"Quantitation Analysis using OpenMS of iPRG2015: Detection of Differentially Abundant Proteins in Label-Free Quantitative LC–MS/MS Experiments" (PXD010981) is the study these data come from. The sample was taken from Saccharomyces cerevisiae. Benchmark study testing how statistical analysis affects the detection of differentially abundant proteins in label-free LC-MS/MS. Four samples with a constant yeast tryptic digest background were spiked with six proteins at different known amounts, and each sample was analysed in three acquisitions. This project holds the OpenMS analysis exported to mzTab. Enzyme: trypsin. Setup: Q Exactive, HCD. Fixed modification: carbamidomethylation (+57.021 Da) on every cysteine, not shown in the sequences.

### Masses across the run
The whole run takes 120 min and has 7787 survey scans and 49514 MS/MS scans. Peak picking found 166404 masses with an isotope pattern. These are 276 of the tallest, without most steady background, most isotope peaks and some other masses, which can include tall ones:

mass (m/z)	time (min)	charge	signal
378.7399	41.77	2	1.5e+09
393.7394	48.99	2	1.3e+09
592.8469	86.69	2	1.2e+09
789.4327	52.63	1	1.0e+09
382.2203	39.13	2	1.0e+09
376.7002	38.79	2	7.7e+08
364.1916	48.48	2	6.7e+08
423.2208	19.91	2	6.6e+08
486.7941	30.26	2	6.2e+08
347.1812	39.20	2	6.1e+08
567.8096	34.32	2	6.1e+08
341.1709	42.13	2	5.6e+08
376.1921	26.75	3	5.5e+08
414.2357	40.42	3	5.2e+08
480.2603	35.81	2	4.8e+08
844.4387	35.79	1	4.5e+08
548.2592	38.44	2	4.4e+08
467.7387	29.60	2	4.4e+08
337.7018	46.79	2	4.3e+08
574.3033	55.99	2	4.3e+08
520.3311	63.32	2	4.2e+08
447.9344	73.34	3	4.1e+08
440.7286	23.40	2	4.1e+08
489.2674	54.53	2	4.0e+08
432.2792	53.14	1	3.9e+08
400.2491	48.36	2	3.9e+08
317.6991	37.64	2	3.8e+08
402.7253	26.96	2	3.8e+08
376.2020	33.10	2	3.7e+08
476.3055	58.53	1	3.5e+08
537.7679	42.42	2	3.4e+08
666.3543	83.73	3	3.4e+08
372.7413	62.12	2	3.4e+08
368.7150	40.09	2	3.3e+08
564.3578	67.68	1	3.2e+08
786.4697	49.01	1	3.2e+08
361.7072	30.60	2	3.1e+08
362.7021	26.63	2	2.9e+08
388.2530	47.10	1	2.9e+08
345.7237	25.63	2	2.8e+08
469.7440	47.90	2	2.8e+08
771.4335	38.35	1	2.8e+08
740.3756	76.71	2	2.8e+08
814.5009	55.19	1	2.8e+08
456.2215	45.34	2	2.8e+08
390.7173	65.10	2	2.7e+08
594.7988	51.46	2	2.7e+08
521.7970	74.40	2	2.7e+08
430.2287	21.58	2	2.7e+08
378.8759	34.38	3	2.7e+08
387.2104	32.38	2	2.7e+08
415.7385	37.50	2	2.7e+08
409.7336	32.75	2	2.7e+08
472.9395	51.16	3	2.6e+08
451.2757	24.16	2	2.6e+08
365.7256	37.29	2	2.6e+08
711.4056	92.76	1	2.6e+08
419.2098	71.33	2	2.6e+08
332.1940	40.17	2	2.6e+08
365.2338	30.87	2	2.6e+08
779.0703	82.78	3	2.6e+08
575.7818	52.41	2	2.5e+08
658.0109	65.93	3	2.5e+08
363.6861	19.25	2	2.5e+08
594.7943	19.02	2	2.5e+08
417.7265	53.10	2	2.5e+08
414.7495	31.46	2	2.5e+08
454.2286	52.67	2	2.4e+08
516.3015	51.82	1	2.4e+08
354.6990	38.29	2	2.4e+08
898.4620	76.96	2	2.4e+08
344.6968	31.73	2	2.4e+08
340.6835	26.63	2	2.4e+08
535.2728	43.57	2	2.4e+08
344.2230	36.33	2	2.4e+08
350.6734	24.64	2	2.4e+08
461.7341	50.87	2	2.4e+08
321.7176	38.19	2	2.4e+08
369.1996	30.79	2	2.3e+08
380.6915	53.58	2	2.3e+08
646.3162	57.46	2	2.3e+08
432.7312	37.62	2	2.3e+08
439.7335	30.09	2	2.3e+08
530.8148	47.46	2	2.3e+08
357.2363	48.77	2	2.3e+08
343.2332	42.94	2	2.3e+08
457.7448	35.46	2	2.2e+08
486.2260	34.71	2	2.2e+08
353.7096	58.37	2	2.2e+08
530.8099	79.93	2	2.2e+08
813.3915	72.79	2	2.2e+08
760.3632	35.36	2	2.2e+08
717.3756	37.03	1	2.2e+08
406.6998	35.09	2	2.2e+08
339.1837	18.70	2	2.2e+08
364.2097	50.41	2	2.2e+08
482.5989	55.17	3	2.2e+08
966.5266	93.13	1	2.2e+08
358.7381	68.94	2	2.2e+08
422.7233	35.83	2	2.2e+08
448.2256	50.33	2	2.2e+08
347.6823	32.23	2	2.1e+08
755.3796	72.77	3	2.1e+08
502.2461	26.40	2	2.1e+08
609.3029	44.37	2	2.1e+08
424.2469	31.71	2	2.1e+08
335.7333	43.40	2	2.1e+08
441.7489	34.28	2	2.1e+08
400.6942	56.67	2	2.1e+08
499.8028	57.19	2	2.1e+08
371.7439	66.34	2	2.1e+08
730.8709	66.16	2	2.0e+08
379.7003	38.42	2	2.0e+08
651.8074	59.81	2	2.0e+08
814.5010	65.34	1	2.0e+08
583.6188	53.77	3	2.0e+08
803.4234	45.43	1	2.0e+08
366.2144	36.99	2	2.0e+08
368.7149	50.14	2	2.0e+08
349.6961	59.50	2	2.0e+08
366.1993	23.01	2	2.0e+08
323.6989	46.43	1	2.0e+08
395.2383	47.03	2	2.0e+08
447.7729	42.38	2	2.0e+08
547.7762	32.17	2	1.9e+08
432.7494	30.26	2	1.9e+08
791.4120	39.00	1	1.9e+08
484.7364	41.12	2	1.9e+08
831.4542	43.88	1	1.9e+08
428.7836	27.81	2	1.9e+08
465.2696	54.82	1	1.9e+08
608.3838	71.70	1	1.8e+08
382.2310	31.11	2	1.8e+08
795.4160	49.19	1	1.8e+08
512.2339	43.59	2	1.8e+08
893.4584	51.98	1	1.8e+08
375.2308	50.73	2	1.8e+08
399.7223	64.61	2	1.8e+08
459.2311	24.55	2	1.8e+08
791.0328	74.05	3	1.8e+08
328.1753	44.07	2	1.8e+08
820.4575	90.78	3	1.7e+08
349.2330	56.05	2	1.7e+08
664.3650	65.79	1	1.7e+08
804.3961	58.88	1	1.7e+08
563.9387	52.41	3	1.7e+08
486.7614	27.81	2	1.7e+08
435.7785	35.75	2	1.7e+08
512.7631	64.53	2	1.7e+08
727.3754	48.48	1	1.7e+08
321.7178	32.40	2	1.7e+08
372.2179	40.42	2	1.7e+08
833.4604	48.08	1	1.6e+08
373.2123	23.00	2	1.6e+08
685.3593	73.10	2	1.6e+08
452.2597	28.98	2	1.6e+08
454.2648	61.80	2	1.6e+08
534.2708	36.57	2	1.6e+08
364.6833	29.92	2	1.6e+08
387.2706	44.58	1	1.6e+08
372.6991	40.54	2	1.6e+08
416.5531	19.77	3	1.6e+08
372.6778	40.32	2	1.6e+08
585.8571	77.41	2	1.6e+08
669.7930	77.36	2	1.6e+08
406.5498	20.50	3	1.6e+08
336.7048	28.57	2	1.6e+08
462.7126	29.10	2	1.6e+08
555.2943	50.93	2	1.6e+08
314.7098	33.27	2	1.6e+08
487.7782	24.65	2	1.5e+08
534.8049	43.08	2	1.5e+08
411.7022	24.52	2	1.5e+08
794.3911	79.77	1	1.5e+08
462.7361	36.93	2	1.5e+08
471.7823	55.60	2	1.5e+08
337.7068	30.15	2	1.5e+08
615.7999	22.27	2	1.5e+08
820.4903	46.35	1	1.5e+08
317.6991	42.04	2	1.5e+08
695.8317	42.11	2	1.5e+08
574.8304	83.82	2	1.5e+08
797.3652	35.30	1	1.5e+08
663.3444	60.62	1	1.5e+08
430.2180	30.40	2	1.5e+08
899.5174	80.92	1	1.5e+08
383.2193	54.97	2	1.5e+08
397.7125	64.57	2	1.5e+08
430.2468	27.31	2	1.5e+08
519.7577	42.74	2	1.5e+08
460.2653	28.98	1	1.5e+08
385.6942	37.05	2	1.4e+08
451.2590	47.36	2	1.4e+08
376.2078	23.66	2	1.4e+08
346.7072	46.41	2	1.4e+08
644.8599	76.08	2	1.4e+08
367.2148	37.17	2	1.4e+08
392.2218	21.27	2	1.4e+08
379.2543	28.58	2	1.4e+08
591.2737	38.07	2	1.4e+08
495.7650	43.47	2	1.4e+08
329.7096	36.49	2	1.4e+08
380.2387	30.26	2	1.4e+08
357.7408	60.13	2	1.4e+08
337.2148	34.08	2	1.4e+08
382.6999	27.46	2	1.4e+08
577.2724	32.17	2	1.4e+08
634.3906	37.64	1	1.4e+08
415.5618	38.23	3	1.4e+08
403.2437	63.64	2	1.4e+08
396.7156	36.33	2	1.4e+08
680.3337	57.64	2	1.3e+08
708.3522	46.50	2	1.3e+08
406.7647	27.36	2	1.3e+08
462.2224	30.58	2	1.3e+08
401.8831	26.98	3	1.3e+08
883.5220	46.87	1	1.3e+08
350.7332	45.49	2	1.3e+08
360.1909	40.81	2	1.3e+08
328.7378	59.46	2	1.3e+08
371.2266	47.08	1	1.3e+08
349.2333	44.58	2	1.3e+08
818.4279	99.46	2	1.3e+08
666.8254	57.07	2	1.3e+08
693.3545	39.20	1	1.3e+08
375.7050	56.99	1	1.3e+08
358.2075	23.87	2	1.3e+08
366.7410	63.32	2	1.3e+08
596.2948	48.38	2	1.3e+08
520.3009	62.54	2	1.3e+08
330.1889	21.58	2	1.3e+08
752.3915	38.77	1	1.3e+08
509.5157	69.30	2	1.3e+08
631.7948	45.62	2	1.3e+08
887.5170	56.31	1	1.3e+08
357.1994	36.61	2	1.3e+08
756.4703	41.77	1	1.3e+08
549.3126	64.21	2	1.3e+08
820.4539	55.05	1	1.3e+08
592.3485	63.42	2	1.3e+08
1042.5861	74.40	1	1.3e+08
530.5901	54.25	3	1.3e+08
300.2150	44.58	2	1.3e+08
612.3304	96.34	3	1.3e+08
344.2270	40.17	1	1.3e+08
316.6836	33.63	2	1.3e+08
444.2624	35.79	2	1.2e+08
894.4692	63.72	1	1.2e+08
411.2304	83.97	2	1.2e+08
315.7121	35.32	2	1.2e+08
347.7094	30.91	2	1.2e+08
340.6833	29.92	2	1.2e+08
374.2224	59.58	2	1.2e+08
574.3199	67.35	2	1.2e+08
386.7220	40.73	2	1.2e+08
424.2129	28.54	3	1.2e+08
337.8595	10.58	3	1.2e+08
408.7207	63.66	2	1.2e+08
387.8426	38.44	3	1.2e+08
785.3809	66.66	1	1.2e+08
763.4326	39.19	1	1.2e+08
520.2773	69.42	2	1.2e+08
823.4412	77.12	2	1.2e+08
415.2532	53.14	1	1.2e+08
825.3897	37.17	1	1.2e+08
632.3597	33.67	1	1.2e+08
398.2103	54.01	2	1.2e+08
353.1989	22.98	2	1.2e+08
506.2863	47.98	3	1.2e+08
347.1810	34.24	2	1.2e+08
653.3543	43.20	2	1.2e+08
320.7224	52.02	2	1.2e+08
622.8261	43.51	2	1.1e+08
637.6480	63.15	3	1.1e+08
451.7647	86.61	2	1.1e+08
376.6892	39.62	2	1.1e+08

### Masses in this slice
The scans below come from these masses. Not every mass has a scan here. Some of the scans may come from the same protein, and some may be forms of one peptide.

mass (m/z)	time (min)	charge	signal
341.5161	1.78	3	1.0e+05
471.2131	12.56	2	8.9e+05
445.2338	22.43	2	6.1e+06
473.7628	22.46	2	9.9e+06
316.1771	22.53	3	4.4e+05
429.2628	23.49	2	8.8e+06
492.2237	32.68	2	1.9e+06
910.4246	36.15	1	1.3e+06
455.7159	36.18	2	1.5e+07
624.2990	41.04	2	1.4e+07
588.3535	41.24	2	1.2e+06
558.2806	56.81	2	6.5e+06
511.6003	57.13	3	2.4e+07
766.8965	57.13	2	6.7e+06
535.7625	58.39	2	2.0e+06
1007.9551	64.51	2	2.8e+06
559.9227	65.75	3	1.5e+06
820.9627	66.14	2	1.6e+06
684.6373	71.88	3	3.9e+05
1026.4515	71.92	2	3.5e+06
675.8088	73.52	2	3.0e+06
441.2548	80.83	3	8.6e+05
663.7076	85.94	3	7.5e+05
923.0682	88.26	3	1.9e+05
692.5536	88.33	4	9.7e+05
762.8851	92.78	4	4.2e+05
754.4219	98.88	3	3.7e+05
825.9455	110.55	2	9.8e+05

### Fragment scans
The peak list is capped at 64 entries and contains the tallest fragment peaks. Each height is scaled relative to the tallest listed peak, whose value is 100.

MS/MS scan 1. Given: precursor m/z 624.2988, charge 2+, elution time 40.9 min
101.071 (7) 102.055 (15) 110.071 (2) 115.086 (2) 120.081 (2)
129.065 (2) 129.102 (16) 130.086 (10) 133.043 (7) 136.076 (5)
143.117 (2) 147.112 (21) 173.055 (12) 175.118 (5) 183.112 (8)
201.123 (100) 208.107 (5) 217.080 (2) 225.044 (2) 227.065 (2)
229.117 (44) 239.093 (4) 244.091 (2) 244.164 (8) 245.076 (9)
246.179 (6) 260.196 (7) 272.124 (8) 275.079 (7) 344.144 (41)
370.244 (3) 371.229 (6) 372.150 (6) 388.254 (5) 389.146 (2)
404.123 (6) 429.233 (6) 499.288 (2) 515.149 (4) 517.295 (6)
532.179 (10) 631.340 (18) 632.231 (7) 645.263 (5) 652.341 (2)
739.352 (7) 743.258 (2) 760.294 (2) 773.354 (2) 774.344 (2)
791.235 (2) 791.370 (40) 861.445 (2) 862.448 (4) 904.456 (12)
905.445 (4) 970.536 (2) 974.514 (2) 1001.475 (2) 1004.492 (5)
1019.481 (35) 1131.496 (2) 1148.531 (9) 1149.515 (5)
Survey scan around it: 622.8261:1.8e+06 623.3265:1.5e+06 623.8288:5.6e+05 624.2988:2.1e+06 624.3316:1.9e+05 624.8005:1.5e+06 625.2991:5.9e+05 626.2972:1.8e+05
Fragment annotation: 147.112: y1; 260.196: y2; 388.254: y3; 517.295: y4; 631.340: y5; 791.370: y6; 904.456: y7; 1019.481: y8; 1148.531: y9; 229.117: b2; 344.144: b3; 129.102: y1-H2O; 130.086: y1-NH3; 370.244: y3-H2O; 371.229: y3-NH3; 499.288: y4-H2O; 773.354: y6-H2O; 774.344: y6-NH3; 1001.475: y8-H2O; 1131.496: y9-NH3; 201.123: a2; 217.080: internal ED-CO; 227.065: internal ED-H2O; 244.091: internal NE; 245.076: internal ED; 275.079: internal CN; 372.150: internal NEQ; 389.146: internal DIC; 404.123: internal CNE; 532.179: internal CNEQ; 101.071: imm. Q; 102.055: imm. E; 133.043: imm. C(cam)
Rank 1: VEDICNEQIK [high]

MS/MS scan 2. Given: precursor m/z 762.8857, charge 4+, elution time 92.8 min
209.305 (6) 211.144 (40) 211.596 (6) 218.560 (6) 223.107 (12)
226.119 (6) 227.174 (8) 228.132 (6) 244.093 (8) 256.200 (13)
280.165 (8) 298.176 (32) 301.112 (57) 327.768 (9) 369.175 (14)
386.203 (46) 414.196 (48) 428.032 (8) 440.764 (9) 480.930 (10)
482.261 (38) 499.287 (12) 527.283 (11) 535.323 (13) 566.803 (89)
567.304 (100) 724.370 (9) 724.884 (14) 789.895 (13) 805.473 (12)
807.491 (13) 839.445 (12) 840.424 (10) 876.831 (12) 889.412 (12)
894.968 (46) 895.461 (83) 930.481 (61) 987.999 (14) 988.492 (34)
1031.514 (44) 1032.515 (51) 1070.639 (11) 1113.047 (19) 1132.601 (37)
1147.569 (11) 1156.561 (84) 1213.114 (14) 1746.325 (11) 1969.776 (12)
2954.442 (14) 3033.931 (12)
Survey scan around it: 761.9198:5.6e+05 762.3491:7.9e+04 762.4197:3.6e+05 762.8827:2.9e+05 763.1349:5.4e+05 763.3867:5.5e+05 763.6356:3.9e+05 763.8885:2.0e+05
Fragment annotation: 839.445: y7; 1132.601: y9; 566.803: y9²⁺; 724.370: y12²⁺; 789.895: y13²⁺; 894.968: y15²⁺; 930.481: y16²⁺; 987.999: y17²⁺; 1031.514: y18²⁺; 1113.047: y19²⁺; 1156.561: y20²⁺; 1213.114: y21²⁺; 301.112: b3; 414.196: b4; 527.283: b5; 1147.569: y20-H2O²⁺; 386.203: a4; 499.287: a5; 211.144: internal LP; 227.174: internal LL; 228.132: internal NL; 244.093: internal EN; 280.165: internal PLS-H2O; 298.176: internal PLS; 567.304: y9²⁺ M+1; 895.461: y15²⁺ M+1
Rank 1: GENLLPLSYSDAPIMISDHRPVYAAYR [high]

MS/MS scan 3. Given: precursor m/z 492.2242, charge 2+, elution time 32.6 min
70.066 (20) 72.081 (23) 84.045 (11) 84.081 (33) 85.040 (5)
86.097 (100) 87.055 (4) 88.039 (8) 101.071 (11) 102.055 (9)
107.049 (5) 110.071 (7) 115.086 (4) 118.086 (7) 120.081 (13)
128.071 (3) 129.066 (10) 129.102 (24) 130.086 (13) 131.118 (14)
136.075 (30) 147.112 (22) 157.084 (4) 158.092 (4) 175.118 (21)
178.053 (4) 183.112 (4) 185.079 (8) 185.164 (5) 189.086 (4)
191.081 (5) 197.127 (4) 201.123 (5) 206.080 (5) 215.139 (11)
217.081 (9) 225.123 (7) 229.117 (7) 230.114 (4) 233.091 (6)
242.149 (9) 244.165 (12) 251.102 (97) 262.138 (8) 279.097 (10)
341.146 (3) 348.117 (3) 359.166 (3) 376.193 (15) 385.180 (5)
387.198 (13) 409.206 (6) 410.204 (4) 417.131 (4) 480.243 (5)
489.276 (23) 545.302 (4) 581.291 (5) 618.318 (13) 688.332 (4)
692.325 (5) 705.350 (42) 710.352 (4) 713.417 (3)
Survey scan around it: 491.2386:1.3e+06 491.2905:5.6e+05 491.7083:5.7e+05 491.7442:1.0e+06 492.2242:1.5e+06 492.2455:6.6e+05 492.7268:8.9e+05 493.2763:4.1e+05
Fragment annotation: 175.118: y1; 376.193: y3; 489.276: y4; 618.318: y5; 705.350: y6; 279.097: b2; 158.092: y1-NH3; 359.166: y3-NH3; 348.117: b3-H2O; 88.039: a1; 251.102: a2; 183.112: internal LS-H2O; 189.086: internal SE-CO; 201.123: internal LS; 217.081: internal SE; 84.045: imm. E-H2O; 86.097: imm. L/I; 87.055: imm. N; 102.055: imm. E; 136.075: imm. Y
Rank 1: DYSELSNR [high]

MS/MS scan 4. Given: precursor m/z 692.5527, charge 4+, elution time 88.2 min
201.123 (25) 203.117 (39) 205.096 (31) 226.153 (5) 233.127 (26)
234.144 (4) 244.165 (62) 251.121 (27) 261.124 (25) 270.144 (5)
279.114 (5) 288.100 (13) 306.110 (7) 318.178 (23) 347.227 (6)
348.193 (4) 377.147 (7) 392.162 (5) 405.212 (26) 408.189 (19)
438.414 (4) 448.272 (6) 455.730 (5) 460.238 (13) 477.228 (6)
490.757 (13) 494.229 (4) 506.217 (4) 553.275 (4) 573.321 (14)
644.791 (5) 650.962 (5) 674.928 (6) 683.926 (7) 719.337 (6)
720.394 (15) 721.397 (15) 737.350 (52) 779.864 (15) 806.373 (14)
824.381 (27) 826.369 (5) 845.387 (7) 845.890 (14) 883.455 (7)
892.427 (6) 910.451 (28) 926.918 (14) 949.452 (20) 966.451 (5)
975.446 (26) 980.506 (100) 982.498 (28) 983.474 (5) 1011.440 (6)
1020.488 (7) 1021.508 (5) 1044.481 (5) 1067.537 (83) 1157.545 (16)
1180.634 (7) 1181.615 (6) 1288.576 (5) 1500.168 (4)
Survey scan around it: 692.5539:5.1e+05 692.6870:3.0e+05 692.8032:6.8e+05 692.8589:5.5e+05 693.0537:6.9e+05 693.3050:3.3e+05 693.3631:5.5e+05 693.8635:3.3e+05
Fragment annotation: 234.144: y2; 347.227: y3; 448.272: y4; 892.427: y7; 949.452: y8; 1020.488: y9; 1157.545: y10; 1288.576: y11; 644.791: y11²⁺; 779.864: y14²⁺; 845.387: y15²⁺; 926.918: y16²⁺; 975.446: y17²⁺; 279.114: b2; 737.350: y6-H2O; 966.451: y17-H2O²⁺; 251.121: a2; 845.890: y15²⁺ M+1
Rank 1: FMSSMAYPYMNGVMHAGHCFTLSK [high]

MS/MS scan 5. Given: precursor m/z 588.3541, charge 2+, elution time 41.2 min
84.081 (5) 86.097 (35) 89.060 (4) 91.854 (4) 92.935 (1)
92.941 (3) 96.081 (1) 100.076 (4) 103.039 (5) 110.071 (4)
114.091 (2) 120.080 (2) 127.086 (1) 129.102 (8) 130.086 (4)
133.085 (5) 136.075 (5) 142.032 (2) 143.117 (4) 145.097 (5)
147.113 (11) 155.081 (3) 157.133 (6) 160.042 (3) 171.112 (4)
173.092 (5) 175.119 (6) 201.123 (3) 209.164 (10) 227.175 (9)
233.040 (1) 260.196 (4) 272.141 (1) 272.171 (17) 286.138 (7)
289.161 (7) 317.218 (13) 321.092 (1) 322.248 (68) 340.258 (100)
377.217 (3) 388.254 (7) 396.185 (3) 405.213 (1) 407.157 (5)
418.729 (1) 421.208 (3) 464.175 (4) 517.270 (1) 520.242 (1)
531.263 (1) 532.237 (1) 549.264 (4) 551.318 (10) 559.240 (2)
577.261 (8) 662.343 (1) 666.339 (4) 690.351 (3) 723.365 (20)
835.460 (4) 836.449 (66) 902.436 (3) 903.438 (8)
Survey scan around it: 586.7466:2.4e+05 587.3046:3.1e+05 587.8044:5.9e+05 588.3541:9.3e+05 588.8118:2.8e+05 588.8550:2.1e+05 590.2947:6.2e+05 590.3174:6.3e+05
Fragment annotation: no ion series assigned
Rank 1: no peptide assigned

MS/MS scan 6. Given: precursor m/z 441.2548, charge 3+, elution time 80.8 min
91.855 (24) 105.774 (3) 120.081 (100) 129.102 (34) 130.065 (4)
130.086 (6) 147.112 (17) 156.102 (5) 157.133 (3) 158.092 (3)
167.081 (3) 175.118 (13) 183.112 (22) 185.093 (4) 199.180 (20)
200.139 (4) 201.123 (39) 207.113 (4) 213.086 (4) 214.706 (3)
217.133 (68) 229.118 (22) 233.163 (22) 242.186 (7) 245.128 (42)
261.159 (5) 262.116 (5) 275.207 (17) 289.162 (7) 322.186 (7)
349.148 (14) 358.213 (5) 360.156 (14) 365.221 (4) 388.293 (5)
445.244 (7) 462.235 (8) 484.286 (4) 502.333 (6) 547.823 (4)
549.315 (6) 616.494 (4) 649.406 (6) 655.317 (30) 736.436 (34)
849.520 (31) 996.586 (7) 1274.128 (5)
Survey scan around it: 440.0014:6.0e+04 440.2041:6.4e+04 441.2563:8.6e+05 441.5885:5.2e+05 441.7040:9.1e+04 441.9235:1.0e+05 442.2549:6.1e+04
Fragment annotation: 147.112: y1; 275.207: y2; 388.293: y3; 502.333: y4; 649.406: y5; 736.436: y6; 849.520: y7; 996.586: y8; 229.118: b2; 129.102: y1-H2O; 130.086: y1-NH3; 201.123: a2; 185.093: internal DP-CO; 213.086: internal DP; 217.133: internal PF-CO; 233.163: internal FI-CO; 242.186: internal LK; 245.128: internal PF; 261.159: internal FI; 262.116: internal FN; 349.148: internal SFN; 358.213: internal PFI; 360.156: internal DPF; 445.244: internal PFIS; 462.235: internal ISFN; 120.081: imm. F
Rank 1: IDPFISFNLKK [high]

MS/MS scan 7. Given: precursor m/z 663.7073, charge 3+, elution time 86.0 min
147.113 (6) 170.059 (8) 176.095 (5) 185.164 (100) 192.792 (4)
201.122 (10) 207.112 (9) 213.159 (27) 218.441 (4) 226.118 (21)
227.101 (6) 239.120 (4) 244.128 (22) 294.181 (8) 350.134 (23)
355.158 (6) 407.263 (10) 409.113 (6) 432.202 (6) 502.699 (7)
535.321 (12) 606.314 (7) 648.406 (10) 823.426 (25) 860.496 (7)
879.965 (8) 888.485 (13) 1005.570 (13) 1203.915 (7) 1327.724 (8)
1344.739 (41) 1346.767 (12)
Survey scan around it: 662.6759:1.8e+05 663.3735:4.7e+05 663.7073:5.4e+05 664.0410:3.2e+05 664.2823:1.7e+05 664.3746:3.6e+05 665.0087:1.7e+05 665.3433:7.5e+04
Fragment annotation: 147.113: y1; 294.181: y2; 407.263: y3; 535.321: y4; 648.406: y5; 1005.570: y9; 1344.739: y12; 888.485: y16²⁺; 213.159: b2; 1327.724: y12-NH3; 879.965: y16-NH3²⁺; 185.164: a2; 201.122: internal IS; 227.101: internal PE; 244.128: internal DK
Rank 1: VISTDKPEISNGVIQLFK isolated at M+1 [fairly high]

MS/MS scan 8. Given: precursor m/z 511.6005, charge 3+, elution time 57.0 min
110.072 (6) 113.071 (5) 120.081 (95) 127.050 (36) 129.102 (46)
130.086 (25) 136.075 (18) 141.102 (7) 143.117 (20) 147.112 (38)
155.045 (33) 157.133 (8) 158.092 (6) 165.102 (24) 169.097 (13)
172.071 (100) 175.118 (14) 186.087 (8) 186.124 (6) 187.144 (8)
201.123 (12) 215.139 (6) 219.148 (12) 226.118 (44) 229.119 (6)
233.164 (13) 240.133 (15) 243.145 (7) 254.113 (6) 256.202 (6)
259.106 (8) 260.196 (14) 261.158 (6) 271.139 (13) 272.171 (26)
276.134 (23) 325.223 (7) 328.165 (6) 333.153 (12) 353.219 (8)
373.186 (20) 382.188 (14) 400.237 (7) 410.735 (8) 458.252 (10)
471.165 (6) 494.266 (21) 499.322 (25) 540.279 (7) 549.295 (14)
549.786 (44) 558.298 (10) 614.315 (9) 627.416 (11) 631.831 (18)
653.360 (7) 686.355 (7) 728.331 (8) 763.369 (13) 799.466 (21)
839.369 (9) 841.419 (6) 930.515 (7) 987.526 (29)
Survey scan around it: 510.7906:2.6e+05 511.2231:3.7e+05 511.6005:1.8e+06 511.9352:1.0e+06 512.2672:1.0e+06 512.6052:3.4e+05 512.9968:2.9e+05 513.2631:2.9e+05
Fragment annotation: 147.112: y1; 260.196: y2; 499.322: y5; 627.416: y6; 799.466: y8; 400.237: y8²⁺; 987.526: y10; 494.266: y10²⁺; 558.298: y11²⁺; 631.831: y12²⁺; 172.071: b2; 271.139: b3; 129.102: y1-H2O; 130.086: y1-NH3; 549.295: y11-H2O²⁺; 549.786: y11-NH3²⁺; 155.045: b2-NH3; 254.113: b3-NH3; 243.145: a3; 141.102: internal PA-CO; 158.092: internal QG-CO; 169.097: internal PA; 186.087: internal QG; 240.133: internal PAA; 276.134: internal FQ; 333.153: internal FQG; 353.219: internal PAAI; 120.081: imm. F
Rank 1: GNVFQGMGDKPAAIK [high]

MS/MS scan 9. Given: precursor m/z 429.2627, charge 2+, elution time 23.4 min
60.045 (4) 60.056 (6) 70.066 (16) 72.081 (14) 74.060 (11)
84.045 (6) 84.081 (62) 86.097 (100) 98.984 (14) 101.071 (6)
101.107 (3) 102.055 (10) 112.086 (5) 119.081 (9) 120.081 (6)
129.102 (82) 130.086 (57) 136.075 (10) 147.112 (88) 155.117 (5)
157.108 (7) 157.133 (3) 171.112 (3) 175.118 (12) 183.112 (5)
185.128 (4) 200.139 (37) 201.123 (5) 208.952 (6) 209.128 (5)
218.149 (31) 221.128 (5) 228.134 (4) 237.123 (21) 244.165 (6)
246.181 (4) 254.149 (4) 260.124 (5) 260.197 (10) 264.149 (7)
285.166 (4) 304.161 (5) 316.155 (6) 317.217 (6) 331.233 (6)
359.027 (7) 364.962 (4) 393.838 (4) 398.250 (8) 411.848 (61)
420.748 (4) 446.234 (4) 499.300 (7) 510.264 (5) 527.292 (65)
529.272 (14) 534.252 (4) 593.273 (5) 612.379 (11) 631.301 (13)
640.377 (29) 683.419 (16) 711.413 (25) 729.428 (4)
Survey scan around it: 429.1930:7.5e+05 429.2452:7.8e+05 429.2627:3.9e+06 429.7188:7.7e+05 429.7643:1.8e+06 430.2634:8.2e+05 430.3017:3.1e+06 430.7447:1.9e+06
Fragment annotation: 147.112: y1; 218.149: y2; 331.233: y3; 285.166: b2; 398.250: b3; 527.292: b4; 264.149: b4²⁺; 640.377: b5; 711.413: b6; 129.102: y1-H2O; 130.086: y1-NH3; 200.139: y2-H2O; 201.123: y2-NH3; 510.264: b4-NH3; 499.300: a4; 612.379: a5; 683.419: a6; 420.748: parent-NH3²⁺; 157.133: internal IA-CO; 185.128: internal IA; 84.045: imm. E-H2O; 84.081: imm. K-NH3; 86.097: imm. L/I; 101.071: imm. Q; 101.107: imm. K; 102.055: imm. E; 112.086: imm. R-NH3
Rank 1: RQIEIAK [high]

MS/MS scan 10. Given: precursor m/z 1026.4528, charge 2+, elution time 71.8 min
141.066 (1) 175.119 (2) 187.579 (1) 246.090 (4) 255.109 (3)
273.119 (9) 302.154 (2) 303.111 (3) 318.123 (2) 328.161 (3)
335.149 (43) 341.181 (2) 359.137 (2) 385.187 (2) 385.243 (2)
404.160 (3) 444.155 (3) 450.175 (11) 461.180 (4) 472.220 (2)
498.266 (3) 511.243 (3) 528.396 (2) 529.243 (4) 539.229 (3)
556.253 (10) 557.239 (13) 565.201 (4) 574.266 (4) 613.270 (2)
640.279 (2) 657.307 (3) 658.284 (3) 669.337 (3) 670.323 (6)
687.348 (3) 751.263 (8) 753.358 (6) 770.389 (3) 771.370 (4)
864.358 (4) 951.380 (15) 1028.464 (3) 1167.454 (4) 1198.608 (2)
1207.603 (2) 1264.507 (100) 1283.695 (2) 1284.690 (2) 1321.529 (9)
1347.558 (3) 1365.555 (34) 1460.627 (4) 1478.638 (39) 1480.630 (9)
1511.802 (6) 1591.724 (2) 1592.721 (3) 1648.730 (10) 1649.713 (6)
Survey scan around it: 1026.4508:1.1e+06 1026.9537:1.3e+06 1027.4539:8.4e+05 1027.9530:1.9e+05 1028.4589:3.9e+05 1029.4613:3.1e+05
Fragment annotation: 175.119: y1; 335.149: y2; 450.175: y3; 565.201: y4; 751.263: y6; 951.380: y8; 1167.454: y10; 1264.507: y11; 1365.555: y12; 1478.638: y13; 1591.724: y14; 1648.730: y15; 273.119: b3; 404.160: b4; 461.180: b5; 574.266: b6; 687.348: b7; 318.123: y2-NH3; 1460.627: y13-H2O; 141.066: b2-H2O; 255.109: b3-H2O; 444.155: b5-NH3; 556.253: b6-H2O; 557.239: b6-NH3; 669.337: b7-H2O; 670.323: b7-NH3; 770.389: b8-H2O; 771.370: b8-NH3; 246.090: internal NM; 302.154: internal MGI; 303.111: internal NMG; 385.243: internal GILT; 1592.721: y14 M+1
Rank 1: GTNMGILTPSESLGEDDCR [high]

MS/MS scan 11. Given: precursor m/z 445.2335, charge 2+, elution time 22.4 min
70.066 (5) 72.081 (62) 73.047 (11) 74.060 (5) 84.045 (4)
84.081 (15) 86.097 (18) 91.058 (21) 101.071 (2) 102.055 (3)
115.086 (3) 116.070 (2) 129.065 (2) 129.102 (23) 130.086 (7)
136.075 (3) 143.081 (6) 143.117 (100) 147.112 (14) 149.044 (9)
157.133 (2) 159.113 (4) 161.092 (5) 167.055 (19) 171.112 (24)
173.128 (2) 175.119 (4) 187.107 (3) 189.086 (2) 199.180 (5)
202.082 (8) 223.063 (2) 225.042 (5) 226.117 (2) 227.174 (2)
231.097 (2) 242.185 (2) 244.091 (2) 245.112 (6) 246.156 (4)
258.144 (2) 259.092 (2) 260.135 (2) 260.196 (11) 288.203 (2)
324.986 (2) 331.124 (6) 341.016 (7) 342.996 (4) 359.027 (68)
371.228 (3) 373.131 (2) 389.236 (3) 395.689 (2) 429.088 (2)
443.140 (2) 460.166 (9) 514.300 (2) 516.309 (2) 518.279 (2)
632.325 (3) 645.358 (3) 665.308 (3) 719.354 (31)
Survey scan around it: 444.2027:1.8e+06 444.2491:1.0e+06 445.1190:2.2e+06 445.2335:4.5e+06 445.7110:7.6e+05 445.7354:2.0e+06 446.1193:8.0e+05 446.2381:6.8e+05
Fragment annotation: 147.112: y1; 260.196: y2; 389.236: y3; 518.279: y4; 632.325: y5; 719.354: y6; 171.112: b2; 258.144: b3; 129.102: y1-H2O; 130.086: y1-NH3; 242.185: y2-H2O; 371.228: y3-H2O; 143.117: a2; 159.113: internal VS-CO; 187.107: internal VS; 202.082: internal SN; 231.097: internal EE-CO; 244.091: internal NE; 259.092: internal EE; 331.124: internal SNE; 373.131: internal NEE; 460.166: internal SNEE; 72.081: imm. V; 84.045: imm. E-H2O; 84.081: imm. K-NH3; 86.097: imm. L/I; 102.055: imm. E
Rank 1: AVSNEELK [high]

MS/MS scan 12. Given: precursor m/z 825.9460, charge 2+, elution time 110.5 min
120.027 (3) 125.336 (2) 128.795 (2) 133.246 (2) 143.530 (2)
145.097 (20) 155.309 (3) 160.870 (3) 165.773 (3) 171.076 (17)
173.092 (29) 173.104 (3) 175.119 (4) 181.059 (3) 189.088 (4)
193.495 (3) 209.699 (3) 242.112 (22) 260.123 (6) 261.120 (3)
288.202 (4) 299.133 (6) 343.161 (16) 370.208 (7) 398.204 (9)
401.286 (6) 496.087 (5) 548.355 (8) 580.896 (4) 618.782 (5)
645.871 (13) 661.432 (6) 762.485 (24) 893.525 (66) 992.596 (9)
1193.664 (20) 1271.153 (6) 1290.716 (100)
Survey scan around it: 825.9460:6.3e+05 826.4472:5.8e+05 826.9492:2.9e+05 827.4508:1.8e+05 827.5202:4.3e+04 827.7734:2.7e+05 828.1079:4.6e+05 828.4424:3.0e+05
Fragment annotation: 175.119: y1; 288.202: y2; 401.286: y3; 548.355: y4; 661.432: y5; 762.485: y6; 893.525: y7; 992.596: y8; 1193.664: y10; 1290.716: y11; 645.871: y11²⁺; 173.092: b2; 260.123: b3; 242.112: b3-H2O; 343.161: b4-H2O; 145.097: a2; 171.076: internal ST-H2O; 189.088: internal ST; 299.133: internal PSN; 398.204: internal PSNV
Rank 1: TASTPSNVMTLFLLR [high]

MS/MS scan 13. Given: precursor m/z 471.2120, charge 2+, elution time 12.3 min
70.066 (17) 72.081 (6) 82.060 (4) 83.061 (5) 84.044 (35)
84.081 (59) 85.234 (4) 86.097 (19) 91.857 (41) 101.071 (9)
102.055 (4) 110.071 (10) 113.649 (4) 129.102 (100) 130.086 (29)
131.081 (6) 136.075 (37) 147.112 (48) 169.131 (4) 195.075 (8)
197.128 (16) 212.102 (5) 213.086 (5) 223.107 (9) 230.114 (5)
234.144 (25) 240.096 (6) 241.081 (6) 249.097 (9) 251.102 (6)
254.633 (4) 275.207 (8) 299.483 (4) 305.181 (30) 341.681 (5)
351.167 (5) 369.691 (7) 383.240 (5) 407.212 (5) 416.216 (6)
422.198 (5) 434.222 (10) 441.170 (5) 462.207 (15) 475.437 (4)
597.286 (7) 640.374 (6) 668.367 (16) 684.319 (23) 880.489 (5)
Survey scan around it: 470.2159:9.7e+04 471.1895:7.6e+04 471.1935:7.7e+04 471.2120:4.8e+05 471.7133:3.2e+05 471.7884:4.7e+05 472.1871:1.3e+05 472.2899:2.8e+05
Fragment annotation: 147.112: y1; 234.144: y2; 305.181: y3; 434.222: y4; 597.286: y5; 684.319: y6; 129.102: y1-H2O; 130.086: y1-NH3; 416.216: y4-H2O; 240.096: b2-H2O; 241.081: b2-NH3; 101.071: a1; 230.114: a2; 462.207: parent-H2O²⁺; 84.044: imm. E-H2O; 84.081: imm. K-NH3; 102.055: imm. E; 136.075: imm. Y
Rank 1: QESYEASK [high]

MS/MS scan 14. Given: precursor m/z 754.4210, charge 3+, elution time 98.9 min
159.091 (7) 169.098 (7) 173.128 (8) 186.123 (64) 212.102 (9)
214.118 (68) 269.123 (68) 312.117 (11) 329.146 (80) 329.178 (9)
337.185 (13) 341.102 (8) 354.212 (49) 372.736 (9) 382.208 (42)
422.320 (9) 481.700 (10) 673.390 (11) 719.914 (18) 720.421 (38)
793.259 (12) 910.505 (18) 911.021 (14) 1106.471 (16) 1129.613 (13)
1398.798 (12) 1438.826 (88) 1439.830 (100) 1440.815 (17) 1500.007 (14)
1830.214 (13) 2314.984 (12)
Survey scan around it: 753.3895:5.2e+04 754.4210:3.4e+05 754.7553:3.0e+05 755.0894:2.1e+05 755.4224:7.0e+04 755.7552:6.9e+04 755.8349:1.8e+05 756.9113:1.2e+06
Fragment annotation: 673.390: y6; 1129.613: y10; 1438.826: y13; 719.914: y13²⁺; 910.505: y17²⁺; 214.118: b2; 329.146: b3; 312.117: b3-NH3; 186.123: a2; 212.102: internal PN; 269.123: internal PNG; 382.208: internal IPNG; 1439.830: y13 M+1
Rank 1: NVDIPNGIPLVVELDKNNGLK [fairly high]

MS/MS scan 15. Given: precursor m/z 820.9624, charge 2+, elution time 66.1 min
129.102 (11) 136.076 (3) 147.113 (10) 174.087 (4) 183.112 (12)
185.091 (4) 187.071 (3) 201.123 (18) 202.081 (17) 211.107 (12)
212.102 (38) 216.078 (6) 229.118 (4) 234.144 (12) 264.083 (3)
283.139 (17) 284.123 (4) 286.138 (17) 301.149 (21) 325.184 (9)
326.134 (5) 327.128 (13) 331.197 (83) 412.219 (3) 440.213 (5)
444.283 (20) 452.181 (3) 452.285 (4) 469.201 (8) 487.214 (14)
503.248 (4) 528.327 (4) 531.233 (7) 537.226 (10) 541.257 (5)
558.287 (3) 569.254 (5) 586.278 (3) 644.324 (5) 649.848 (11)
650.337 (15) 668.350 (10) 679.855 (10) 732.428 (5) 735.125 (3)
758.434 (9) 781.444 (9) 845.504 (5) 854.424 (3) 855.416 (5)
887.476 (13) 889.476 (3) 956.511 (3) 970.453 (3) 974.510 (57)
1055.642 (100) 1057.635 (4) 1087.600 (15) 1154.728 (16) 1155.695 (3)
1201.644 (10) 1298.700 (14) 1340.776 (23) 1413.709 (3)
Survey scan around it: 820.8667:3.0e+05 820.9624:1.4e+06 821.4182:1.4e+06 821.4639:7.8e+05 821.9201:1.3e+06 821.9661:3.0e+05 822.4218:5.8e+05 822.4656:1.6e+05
Fragment annotation: 147.113: y1; 732.428: y6; 845.504: y7; 1055.642: y9; 528.327: y9²⁺; 1154.728: y10; 1340.776: y12; 202.081: b2; 301.149: b3; 487.214: b5; 586.278: b6; 129.102: y1-H2O; 283.139: b3-H2O; 284.123: b3-NH3; 469.201: b5-H2O; 569.254: b6-NH3; 174.087: a2; 558.287: a6; 286.138: internal VGE; 452.285: internal PILQ
Rank 1: NSVGEVPILQSEIKK [high]

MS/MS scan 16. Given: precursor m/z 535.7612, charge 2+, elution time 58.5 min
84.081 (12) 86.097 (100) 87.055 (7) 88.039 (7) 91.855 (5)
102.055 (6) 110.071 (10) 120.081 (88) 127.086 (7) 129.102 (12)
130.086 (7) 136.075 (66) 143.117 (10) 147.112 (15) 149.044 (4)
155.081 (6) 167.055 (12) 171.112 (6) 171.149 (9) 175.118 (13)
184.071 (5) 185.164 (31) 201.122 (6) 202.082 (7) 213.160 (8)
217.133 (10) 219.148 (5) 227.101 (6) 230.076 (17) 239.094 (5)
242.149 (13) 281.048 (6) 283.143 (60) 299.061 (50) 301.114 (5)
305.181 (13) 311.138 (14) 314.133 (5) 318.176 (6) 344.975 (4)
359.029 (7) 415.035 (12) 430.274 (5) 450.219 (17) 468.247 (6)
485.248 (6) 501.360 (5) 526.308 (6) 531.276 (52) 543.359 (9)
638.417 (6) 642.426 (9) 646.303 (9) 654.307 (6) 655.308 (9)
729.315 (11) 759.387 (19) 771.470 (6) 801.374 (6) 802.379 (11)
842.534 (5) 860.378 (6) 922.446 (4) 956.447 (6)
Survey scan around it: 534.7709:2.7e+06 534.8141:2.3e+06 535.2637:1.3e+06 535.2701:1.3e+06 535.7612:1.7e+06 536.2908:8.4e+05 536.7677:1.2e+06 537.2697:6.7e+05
Fragment annotation: 147.112: y1; 305.181: y3; 531.276: y5; 646.303: y6; 759.387: y7; 922.446: y8; 311.138: b2; 129.102: y1-H2O; 130.086: y1-NH3; 201.122: y2-NH3; 283.143: a2; 227.101: internal PE; 314.133: internal PES; 84.081: imm. K-NH3; 86.097: imm. L/I; 88.039: imm. D; 102.055: imm. E; 120.081: imm. F; 136.075: imm. Y
Rank 1: FYLDPESAK isolated at M+1 [fairly high]

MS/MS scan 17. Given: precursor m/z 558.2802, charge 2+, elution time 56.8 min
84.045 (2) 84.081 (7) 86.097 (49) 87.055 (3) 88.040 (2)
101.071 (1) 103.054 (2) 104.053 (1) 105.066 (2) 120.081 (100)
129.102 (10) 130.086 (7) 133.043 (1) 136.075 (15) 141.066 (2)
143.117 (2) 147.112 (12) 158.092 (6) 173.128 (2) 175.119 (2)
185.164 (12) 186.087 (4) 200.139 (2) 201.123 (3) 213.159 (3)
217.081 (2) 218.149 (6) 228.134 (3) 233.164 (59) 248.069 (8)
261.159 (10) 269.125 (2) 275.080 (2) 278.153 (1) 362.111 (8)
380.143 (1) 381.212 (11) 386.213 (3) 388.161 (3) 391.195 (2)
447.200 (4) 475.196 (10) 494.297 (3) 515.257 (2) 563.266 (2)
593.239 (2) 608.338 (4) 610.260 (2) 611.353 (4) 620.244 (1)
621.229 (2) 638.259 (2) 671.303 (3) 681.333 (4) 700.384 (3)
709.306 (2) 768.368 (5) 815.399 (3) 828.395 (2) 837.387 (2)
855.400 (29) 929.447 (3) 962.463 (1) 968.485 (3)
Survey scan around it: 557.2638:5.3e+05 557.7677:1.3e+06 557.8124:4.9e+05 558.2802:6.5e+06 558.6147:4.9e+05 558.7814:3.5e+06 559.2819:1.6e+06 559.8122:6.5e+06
Fragment annotation: 147.112: y1; 218.149: y2; 381.212: y3; 494.297: y4; 608.338: y5; 768.368: y6; 855.400: y7; 968.485: y8; 261.159: b2; 129.102: y1-H2O; 130.086: y1-NH3; 200.139: y2-H2O; 201.123: y2-NH3; 837.387: y7-H2O; 233.164: a2; 228.134: internal NL; 248.069: internal SC; 275.080: internal CN; 362.111: internal SCN; 388.161: internal CNL; 391.195: internal NLY; 475.196: internal LSCN; 84.081: imm. K-NH3; 86.097: imm. L/I; 87.055: imm. N; 120.081: imm. F; 133.043: imm. C(cam); 136.075: imm. Y
Rank 1: FLSCNLYAK [high]

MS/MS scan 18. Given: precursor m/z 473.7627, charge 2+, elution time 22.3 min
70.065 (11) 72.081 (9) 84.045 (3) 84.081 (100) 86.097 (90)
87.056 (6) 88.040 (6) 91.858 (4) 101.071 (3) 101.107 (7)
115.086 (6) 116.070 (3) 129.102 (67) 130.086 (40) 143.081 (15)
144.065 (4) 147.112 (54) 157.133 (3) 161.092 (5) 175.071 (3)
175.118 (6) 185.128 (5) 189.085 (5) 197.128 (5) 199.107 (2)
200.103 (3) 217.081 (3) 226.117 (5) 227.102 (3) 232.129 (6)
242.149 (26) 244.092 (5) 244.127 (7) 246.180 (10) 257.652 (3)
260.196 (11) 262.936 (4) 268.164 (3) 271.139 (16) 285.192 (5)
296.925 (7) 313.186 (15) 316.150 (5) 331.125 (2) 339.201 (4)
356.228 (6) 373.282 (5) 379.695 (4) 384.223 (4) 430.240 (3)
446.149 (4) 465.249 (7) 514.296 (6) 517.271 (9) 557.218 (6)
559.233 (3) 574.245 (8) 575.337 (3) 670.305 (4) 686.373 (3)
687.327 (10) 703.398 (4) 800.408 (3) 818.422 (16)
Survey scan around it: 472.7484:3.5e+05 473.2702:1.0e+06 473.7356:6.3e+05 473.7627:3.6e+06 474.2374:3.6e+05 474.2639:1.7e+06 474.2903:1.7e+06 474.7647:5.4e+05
Fragment annotation: 147.112: y1; 260.196: y2; 373.282: y3; 575.337: y5; 703.398: y6; 818.422: y7; 244.127: b2; 574.245: b5; 687.327: b6; 800.408: b7; 129.102: y1-H2O; 130.086: y1-NH3; 686.373: y6-NH3; 226.117: b2-H2O; 227.102: b2-NH3; 557.218: b5-NH3; 670.305: b6-NH3; 101.107: a1; 465.249: parent-NH3²⁺; 244.092: internal DQ; 316.150: internal SDL; 331.125: internal DQS; 446.149: internal DQSD; 84.045: imm. Q-NH3; 84.081: imm. K-NH3; 86.097: imm. L/I; 88.040: imm. D; 101.071: imm. Q
Rank 1: KDQSDLIK [high]

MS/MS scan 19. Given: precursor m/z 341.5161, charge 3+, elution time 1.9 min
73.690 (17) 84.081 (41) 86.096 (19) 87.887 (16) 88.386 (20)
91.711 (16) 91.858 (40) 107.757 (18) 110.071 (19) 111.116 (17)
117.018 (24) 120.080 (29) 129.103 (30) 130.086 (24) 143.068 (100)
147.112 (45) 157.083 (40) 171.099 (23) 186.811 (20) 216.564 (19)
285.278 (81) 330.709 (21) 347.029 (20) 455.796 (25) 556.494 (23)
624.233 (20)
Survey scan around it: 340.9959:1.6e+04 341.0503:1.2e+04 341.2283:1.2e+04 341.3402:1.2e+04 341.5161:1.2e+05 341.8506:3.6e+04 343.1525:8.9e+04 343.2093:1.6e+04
Fragment annotation: no ion series assigned
Rank 1: not identified

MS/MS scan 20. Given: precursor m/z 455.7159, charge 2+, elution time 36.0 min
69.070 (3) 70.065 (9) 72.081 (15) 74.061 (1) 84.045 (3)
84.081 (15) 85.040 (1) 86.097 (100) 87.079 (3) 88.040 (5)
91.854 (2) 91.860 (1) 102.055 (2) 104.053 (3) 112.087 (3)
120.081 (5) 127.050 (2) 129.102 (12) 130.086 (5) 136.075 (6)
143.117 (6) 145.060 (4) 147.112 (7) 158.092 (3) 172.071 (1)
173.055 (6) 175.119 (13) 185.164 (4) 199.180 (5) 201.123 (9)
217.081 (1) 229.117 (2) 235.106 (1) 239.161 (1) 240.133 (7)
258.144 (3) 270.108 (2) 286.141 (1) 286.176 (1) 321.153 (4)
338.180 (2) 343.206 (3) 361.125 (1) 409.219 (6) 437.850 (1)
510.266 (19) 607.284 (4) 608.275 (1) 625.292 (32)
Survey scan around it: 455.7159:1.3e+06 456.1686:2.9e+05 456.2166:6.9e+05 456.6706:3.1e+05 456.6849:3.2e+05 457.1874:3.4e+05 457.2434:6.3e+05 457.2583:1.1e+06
Fragment annotation: 175.119: y1; 338.180: y2; 409.219: y3; 510.266: y4; 625.292: y5; 173.055: b2; 286.141: b3; 158.092: y1-NH3; 321.153: y2-NH3; 607.284: y5-H2O; 608.275: y5-NH3; 88.040: a1; 145.060: a2; 258.144: a3; 201.123: internal ID-CO; 217.081: internal DT; 229.117: internal ID; 235.106: internal AY; 74.061: imm. T; 86.097: imm. L/I; 112.087: imm. R-NH3; 136.075: imm. Y
Rank 1: DGIDTAYR [high]

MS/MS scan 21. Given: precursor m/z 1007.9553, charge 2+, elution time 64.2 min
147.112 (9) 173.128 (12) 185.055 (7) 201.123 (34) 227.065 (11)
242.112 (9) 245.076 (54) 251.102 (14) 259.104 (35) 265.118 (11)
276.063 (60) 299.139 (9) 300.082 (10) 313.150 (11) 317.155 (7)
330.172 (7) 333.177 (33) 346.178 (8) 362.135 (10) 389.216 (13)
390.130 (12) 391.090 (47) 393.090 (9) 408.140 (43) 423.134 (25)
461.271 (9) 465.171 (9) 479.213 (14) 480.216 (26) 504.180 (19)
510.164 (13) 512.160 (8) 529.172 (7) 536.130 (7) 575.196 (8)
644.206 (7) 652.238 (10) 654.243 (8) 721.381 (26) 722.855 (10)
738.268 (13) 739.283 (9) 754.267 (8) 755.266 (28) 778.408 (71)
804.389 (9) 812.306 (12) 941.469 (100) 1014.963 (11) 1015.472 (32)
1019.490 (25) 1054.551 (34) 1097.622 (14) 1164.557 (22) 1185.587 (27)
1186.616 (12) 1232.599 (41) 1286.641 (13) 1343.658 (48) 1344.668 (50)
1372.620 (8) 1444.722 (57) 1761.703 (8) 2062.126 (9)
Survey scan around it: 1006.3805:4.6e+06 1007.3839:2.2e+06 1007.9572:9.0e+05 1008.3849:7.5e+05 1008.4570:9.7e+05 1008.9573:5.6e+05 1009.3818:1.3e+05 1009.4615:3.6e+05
Fragment annotation: 147.112: y1; 333.177: y3; 461.271: y4; 721.381: y6; 778.408: y7; 941.469: y8; 1054.551: y9; 1185.587: y10; 1286.641: y11; 1343.658: y12; 1444.722: y13; 722.855: y13²⁺; 804.389: y14²⁺; 245.076: b2; 408.140: b3; 227.065: b2-H2O; 390.130: b3-H2O; 654.243: b5-H2O; 812.306: b7-H2O; 265.118: internal YT; 346.178: internal TMI; 389.216: internal PYK; 1344.668: y12 M+1
Rank 1: EDYYTGTMIYGPYKGEK [high]

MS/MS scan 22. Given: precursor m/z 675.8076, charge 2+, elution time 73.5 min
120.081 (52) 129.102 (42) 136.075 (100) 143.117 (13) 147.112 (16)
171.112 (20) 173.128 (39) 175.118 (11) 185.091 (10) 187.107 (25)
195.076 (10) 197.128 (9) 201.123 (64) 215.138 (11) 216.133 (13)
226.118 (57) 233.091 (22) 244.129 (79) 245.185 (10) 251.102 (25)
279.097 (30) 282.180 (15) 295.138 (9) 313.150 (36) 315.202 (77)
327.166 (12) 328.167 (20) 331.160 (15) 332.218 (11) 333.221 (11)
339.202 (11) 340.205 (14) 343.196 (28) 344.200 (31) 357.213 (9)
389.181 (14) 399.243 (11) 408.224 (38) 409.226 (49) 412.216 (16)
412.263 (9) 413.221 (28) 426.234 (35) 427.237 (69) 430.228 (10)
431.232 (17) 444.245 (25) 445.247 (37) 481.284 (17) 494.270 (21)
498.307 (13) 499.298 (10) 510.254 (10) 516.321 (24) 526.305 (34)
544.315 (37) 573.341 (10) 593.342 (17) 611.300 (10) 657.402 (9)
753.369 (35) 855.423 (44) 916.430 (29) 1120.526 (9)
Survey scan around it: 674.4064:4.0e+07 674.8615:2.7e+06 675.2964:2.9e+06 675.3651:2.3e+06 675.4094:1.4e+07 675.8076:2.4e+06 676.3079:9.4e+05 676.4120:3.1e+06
Fragment annotation: 175.118: y1; 494.270: y4; 593.342: y5; 753.369: y6; 916.430: y7; 1120.526: y9; 120.081: imm. F; 136.075: imm. Y
Rank 1: ETGFYCVTAFR [high]

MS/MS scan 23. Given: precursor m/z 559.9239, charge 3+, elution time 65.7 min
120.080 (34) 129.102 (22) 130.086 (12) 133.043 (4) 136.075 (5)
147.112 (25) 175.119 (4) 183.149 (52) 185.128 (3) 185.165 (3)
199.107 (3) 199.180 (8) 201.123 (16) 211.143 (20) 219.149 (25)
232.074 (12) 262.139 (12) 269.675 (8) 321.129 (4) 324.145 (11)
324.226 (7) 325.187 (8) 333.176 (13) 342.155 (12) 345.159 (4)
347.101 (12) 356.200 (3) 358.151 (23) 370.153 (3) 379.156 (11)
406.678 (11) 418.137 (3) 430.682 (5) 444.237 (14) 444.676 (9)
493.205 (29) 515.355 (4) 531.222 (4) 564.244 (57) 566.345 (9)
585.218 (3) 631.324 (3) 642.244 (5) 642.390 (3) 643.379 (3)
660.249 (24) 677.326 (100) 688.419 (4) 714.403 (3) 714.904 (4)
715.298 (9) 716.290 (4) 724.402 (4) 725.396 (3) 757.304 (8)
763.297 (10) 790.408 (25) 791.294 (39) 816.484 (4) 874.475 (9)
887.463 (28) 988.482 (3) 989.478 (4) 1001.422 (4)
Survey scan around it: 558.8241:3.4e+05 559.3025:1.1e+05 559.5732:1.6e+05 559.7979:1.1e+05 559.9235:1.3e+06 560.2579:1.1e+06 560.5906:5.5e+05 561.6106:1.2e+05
Fragment annotation: 147.112: y1; 262.139: y2; 333.176: y3; 493.205: y4; 564.244: y5; 677.326: y6; 790.408: y7; 887.463: y8; 444.237: y8²⁺; 342.155: b3; 660.249: b6; 791.294: b7; 444.676: b8²⁺; 1001.422: b9; 129.102: y1-H2O; 130.086: y1-NH3; 324.145: b3-H2O; 585.218: b5-H2O; 642.244: b6-H2O; 763.297: a7; 183.149: internal PI-CO; 185.128: internal LA; 211.143: internal PI; 232.074: internal AC; 324.226: internal PIL; 345.159: internal LAC; 347.101: internal CAD; 418.137: internal ACAD; 120.080: imm. F; 133.043: imm. C(cam)
Rank 1: GFHCTGMPILACADK [high]

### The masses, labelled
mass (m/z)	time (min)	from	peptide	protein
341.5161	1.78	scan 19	unlabelled	-
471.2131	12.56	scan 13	QESYEASK	ALA1
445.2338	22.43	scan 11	AVSNEELK	ALA1
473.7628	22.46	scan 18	KDQSDLIK	ALA1
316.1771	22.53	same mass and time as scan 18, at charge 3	KDQSDLIK	ALA1
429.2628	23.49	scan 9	RQIEIAK	SEC26
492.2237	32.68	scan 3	DYSELSNR	SHE3
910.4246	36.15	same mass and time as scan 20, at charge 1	DGIDTAYR	ALA1
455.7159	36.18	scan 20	DGIDTAYR	ALA1
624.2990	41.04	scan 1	VEDICNEQIK	ALA1
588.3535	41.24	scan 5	unlabelled	-
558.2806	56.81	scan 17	FLSCNLYAK	SEC26
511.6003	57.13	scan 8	GNVFQGMGDKPAAIK	ALA1
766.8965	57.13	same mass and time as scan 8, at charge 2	GNVFQGMGDKPAAIK	ALA1
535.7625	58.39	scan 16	FYLDPESAK isolated at M+1	GPM2 (or a close relative)
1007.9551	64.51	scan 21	EDYYTGTMIYGPYKGEK	CDC60
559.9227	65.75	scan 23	GFHCTGMPILACADK	CDC60
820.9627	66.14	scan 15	NSVGEVPILQSEIKK	SEC26
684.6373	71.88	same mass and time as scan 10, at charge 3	GTNMGILTPSESLGEDDCR	SEC26
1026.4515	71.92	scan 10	GTNMGILTPSESLGEDDCR	SEC26
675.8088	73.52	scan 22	ETGFYCVTAFR	PTM1
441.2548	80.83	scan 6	IDPFISFNLKK	PTM1
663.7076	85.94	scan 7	VISTDKPEISNGVIQLFK isolated at M+1	SAP185
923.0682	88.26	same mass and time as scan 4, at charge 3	FMSSMAYPYMNGVMHAGHCFTLSK	CDC60
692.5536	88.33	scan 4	FMSSMAYPYMNGVMHAGHCFTLSK	CDC60
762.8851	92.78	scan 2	GENLLPLSYSDAPIMISDHRPVYAAYR	INP53
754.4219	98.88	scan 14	NVDIPNGIPLVVELDKNNGLK	GPM2
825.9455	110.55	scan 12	TASTPSNVMTLFLLR	GPM2

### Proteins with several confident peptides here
- Scans 1, 8, 11, 13, 18 and 20: 6 peptides of Alanine--tRNA ligase, mitochondrial (ALA1, P40825). These scans cover residues 318-325, 478-485, 490-497, 664-671, 673-682 and 953-967 of its 983 residues.
- Scans 4, 21 and 23: 3 peptides of Leucine--tRNA ligase, cytoplasmic (CDC60, P26637). These scans cover residues 59-82, 102-116 and 486-502 of its 1090 residues.
- Scans 6 and 22: 2 peptides of Membrane protein PTM1 (PTM1, P32857). These scans cover residues 52-62 and 158-168 of its 523 residues.
- Scans 9, 10, 15 and 17: 4 peptides of Coatomer subunit beta (SEC26, P41810). These scans cover residues 482-496, 660-666 and 888-915 of its 973 residues.
- Scans 12, 14 and 16: 3 peptides of Phosphoglycerate mutase 2 (GPM2, Q12008). These scans cover residues 2-16, 263-283 and 288-296 of its 311 residues. 1 of the peptides could also come from a close relative.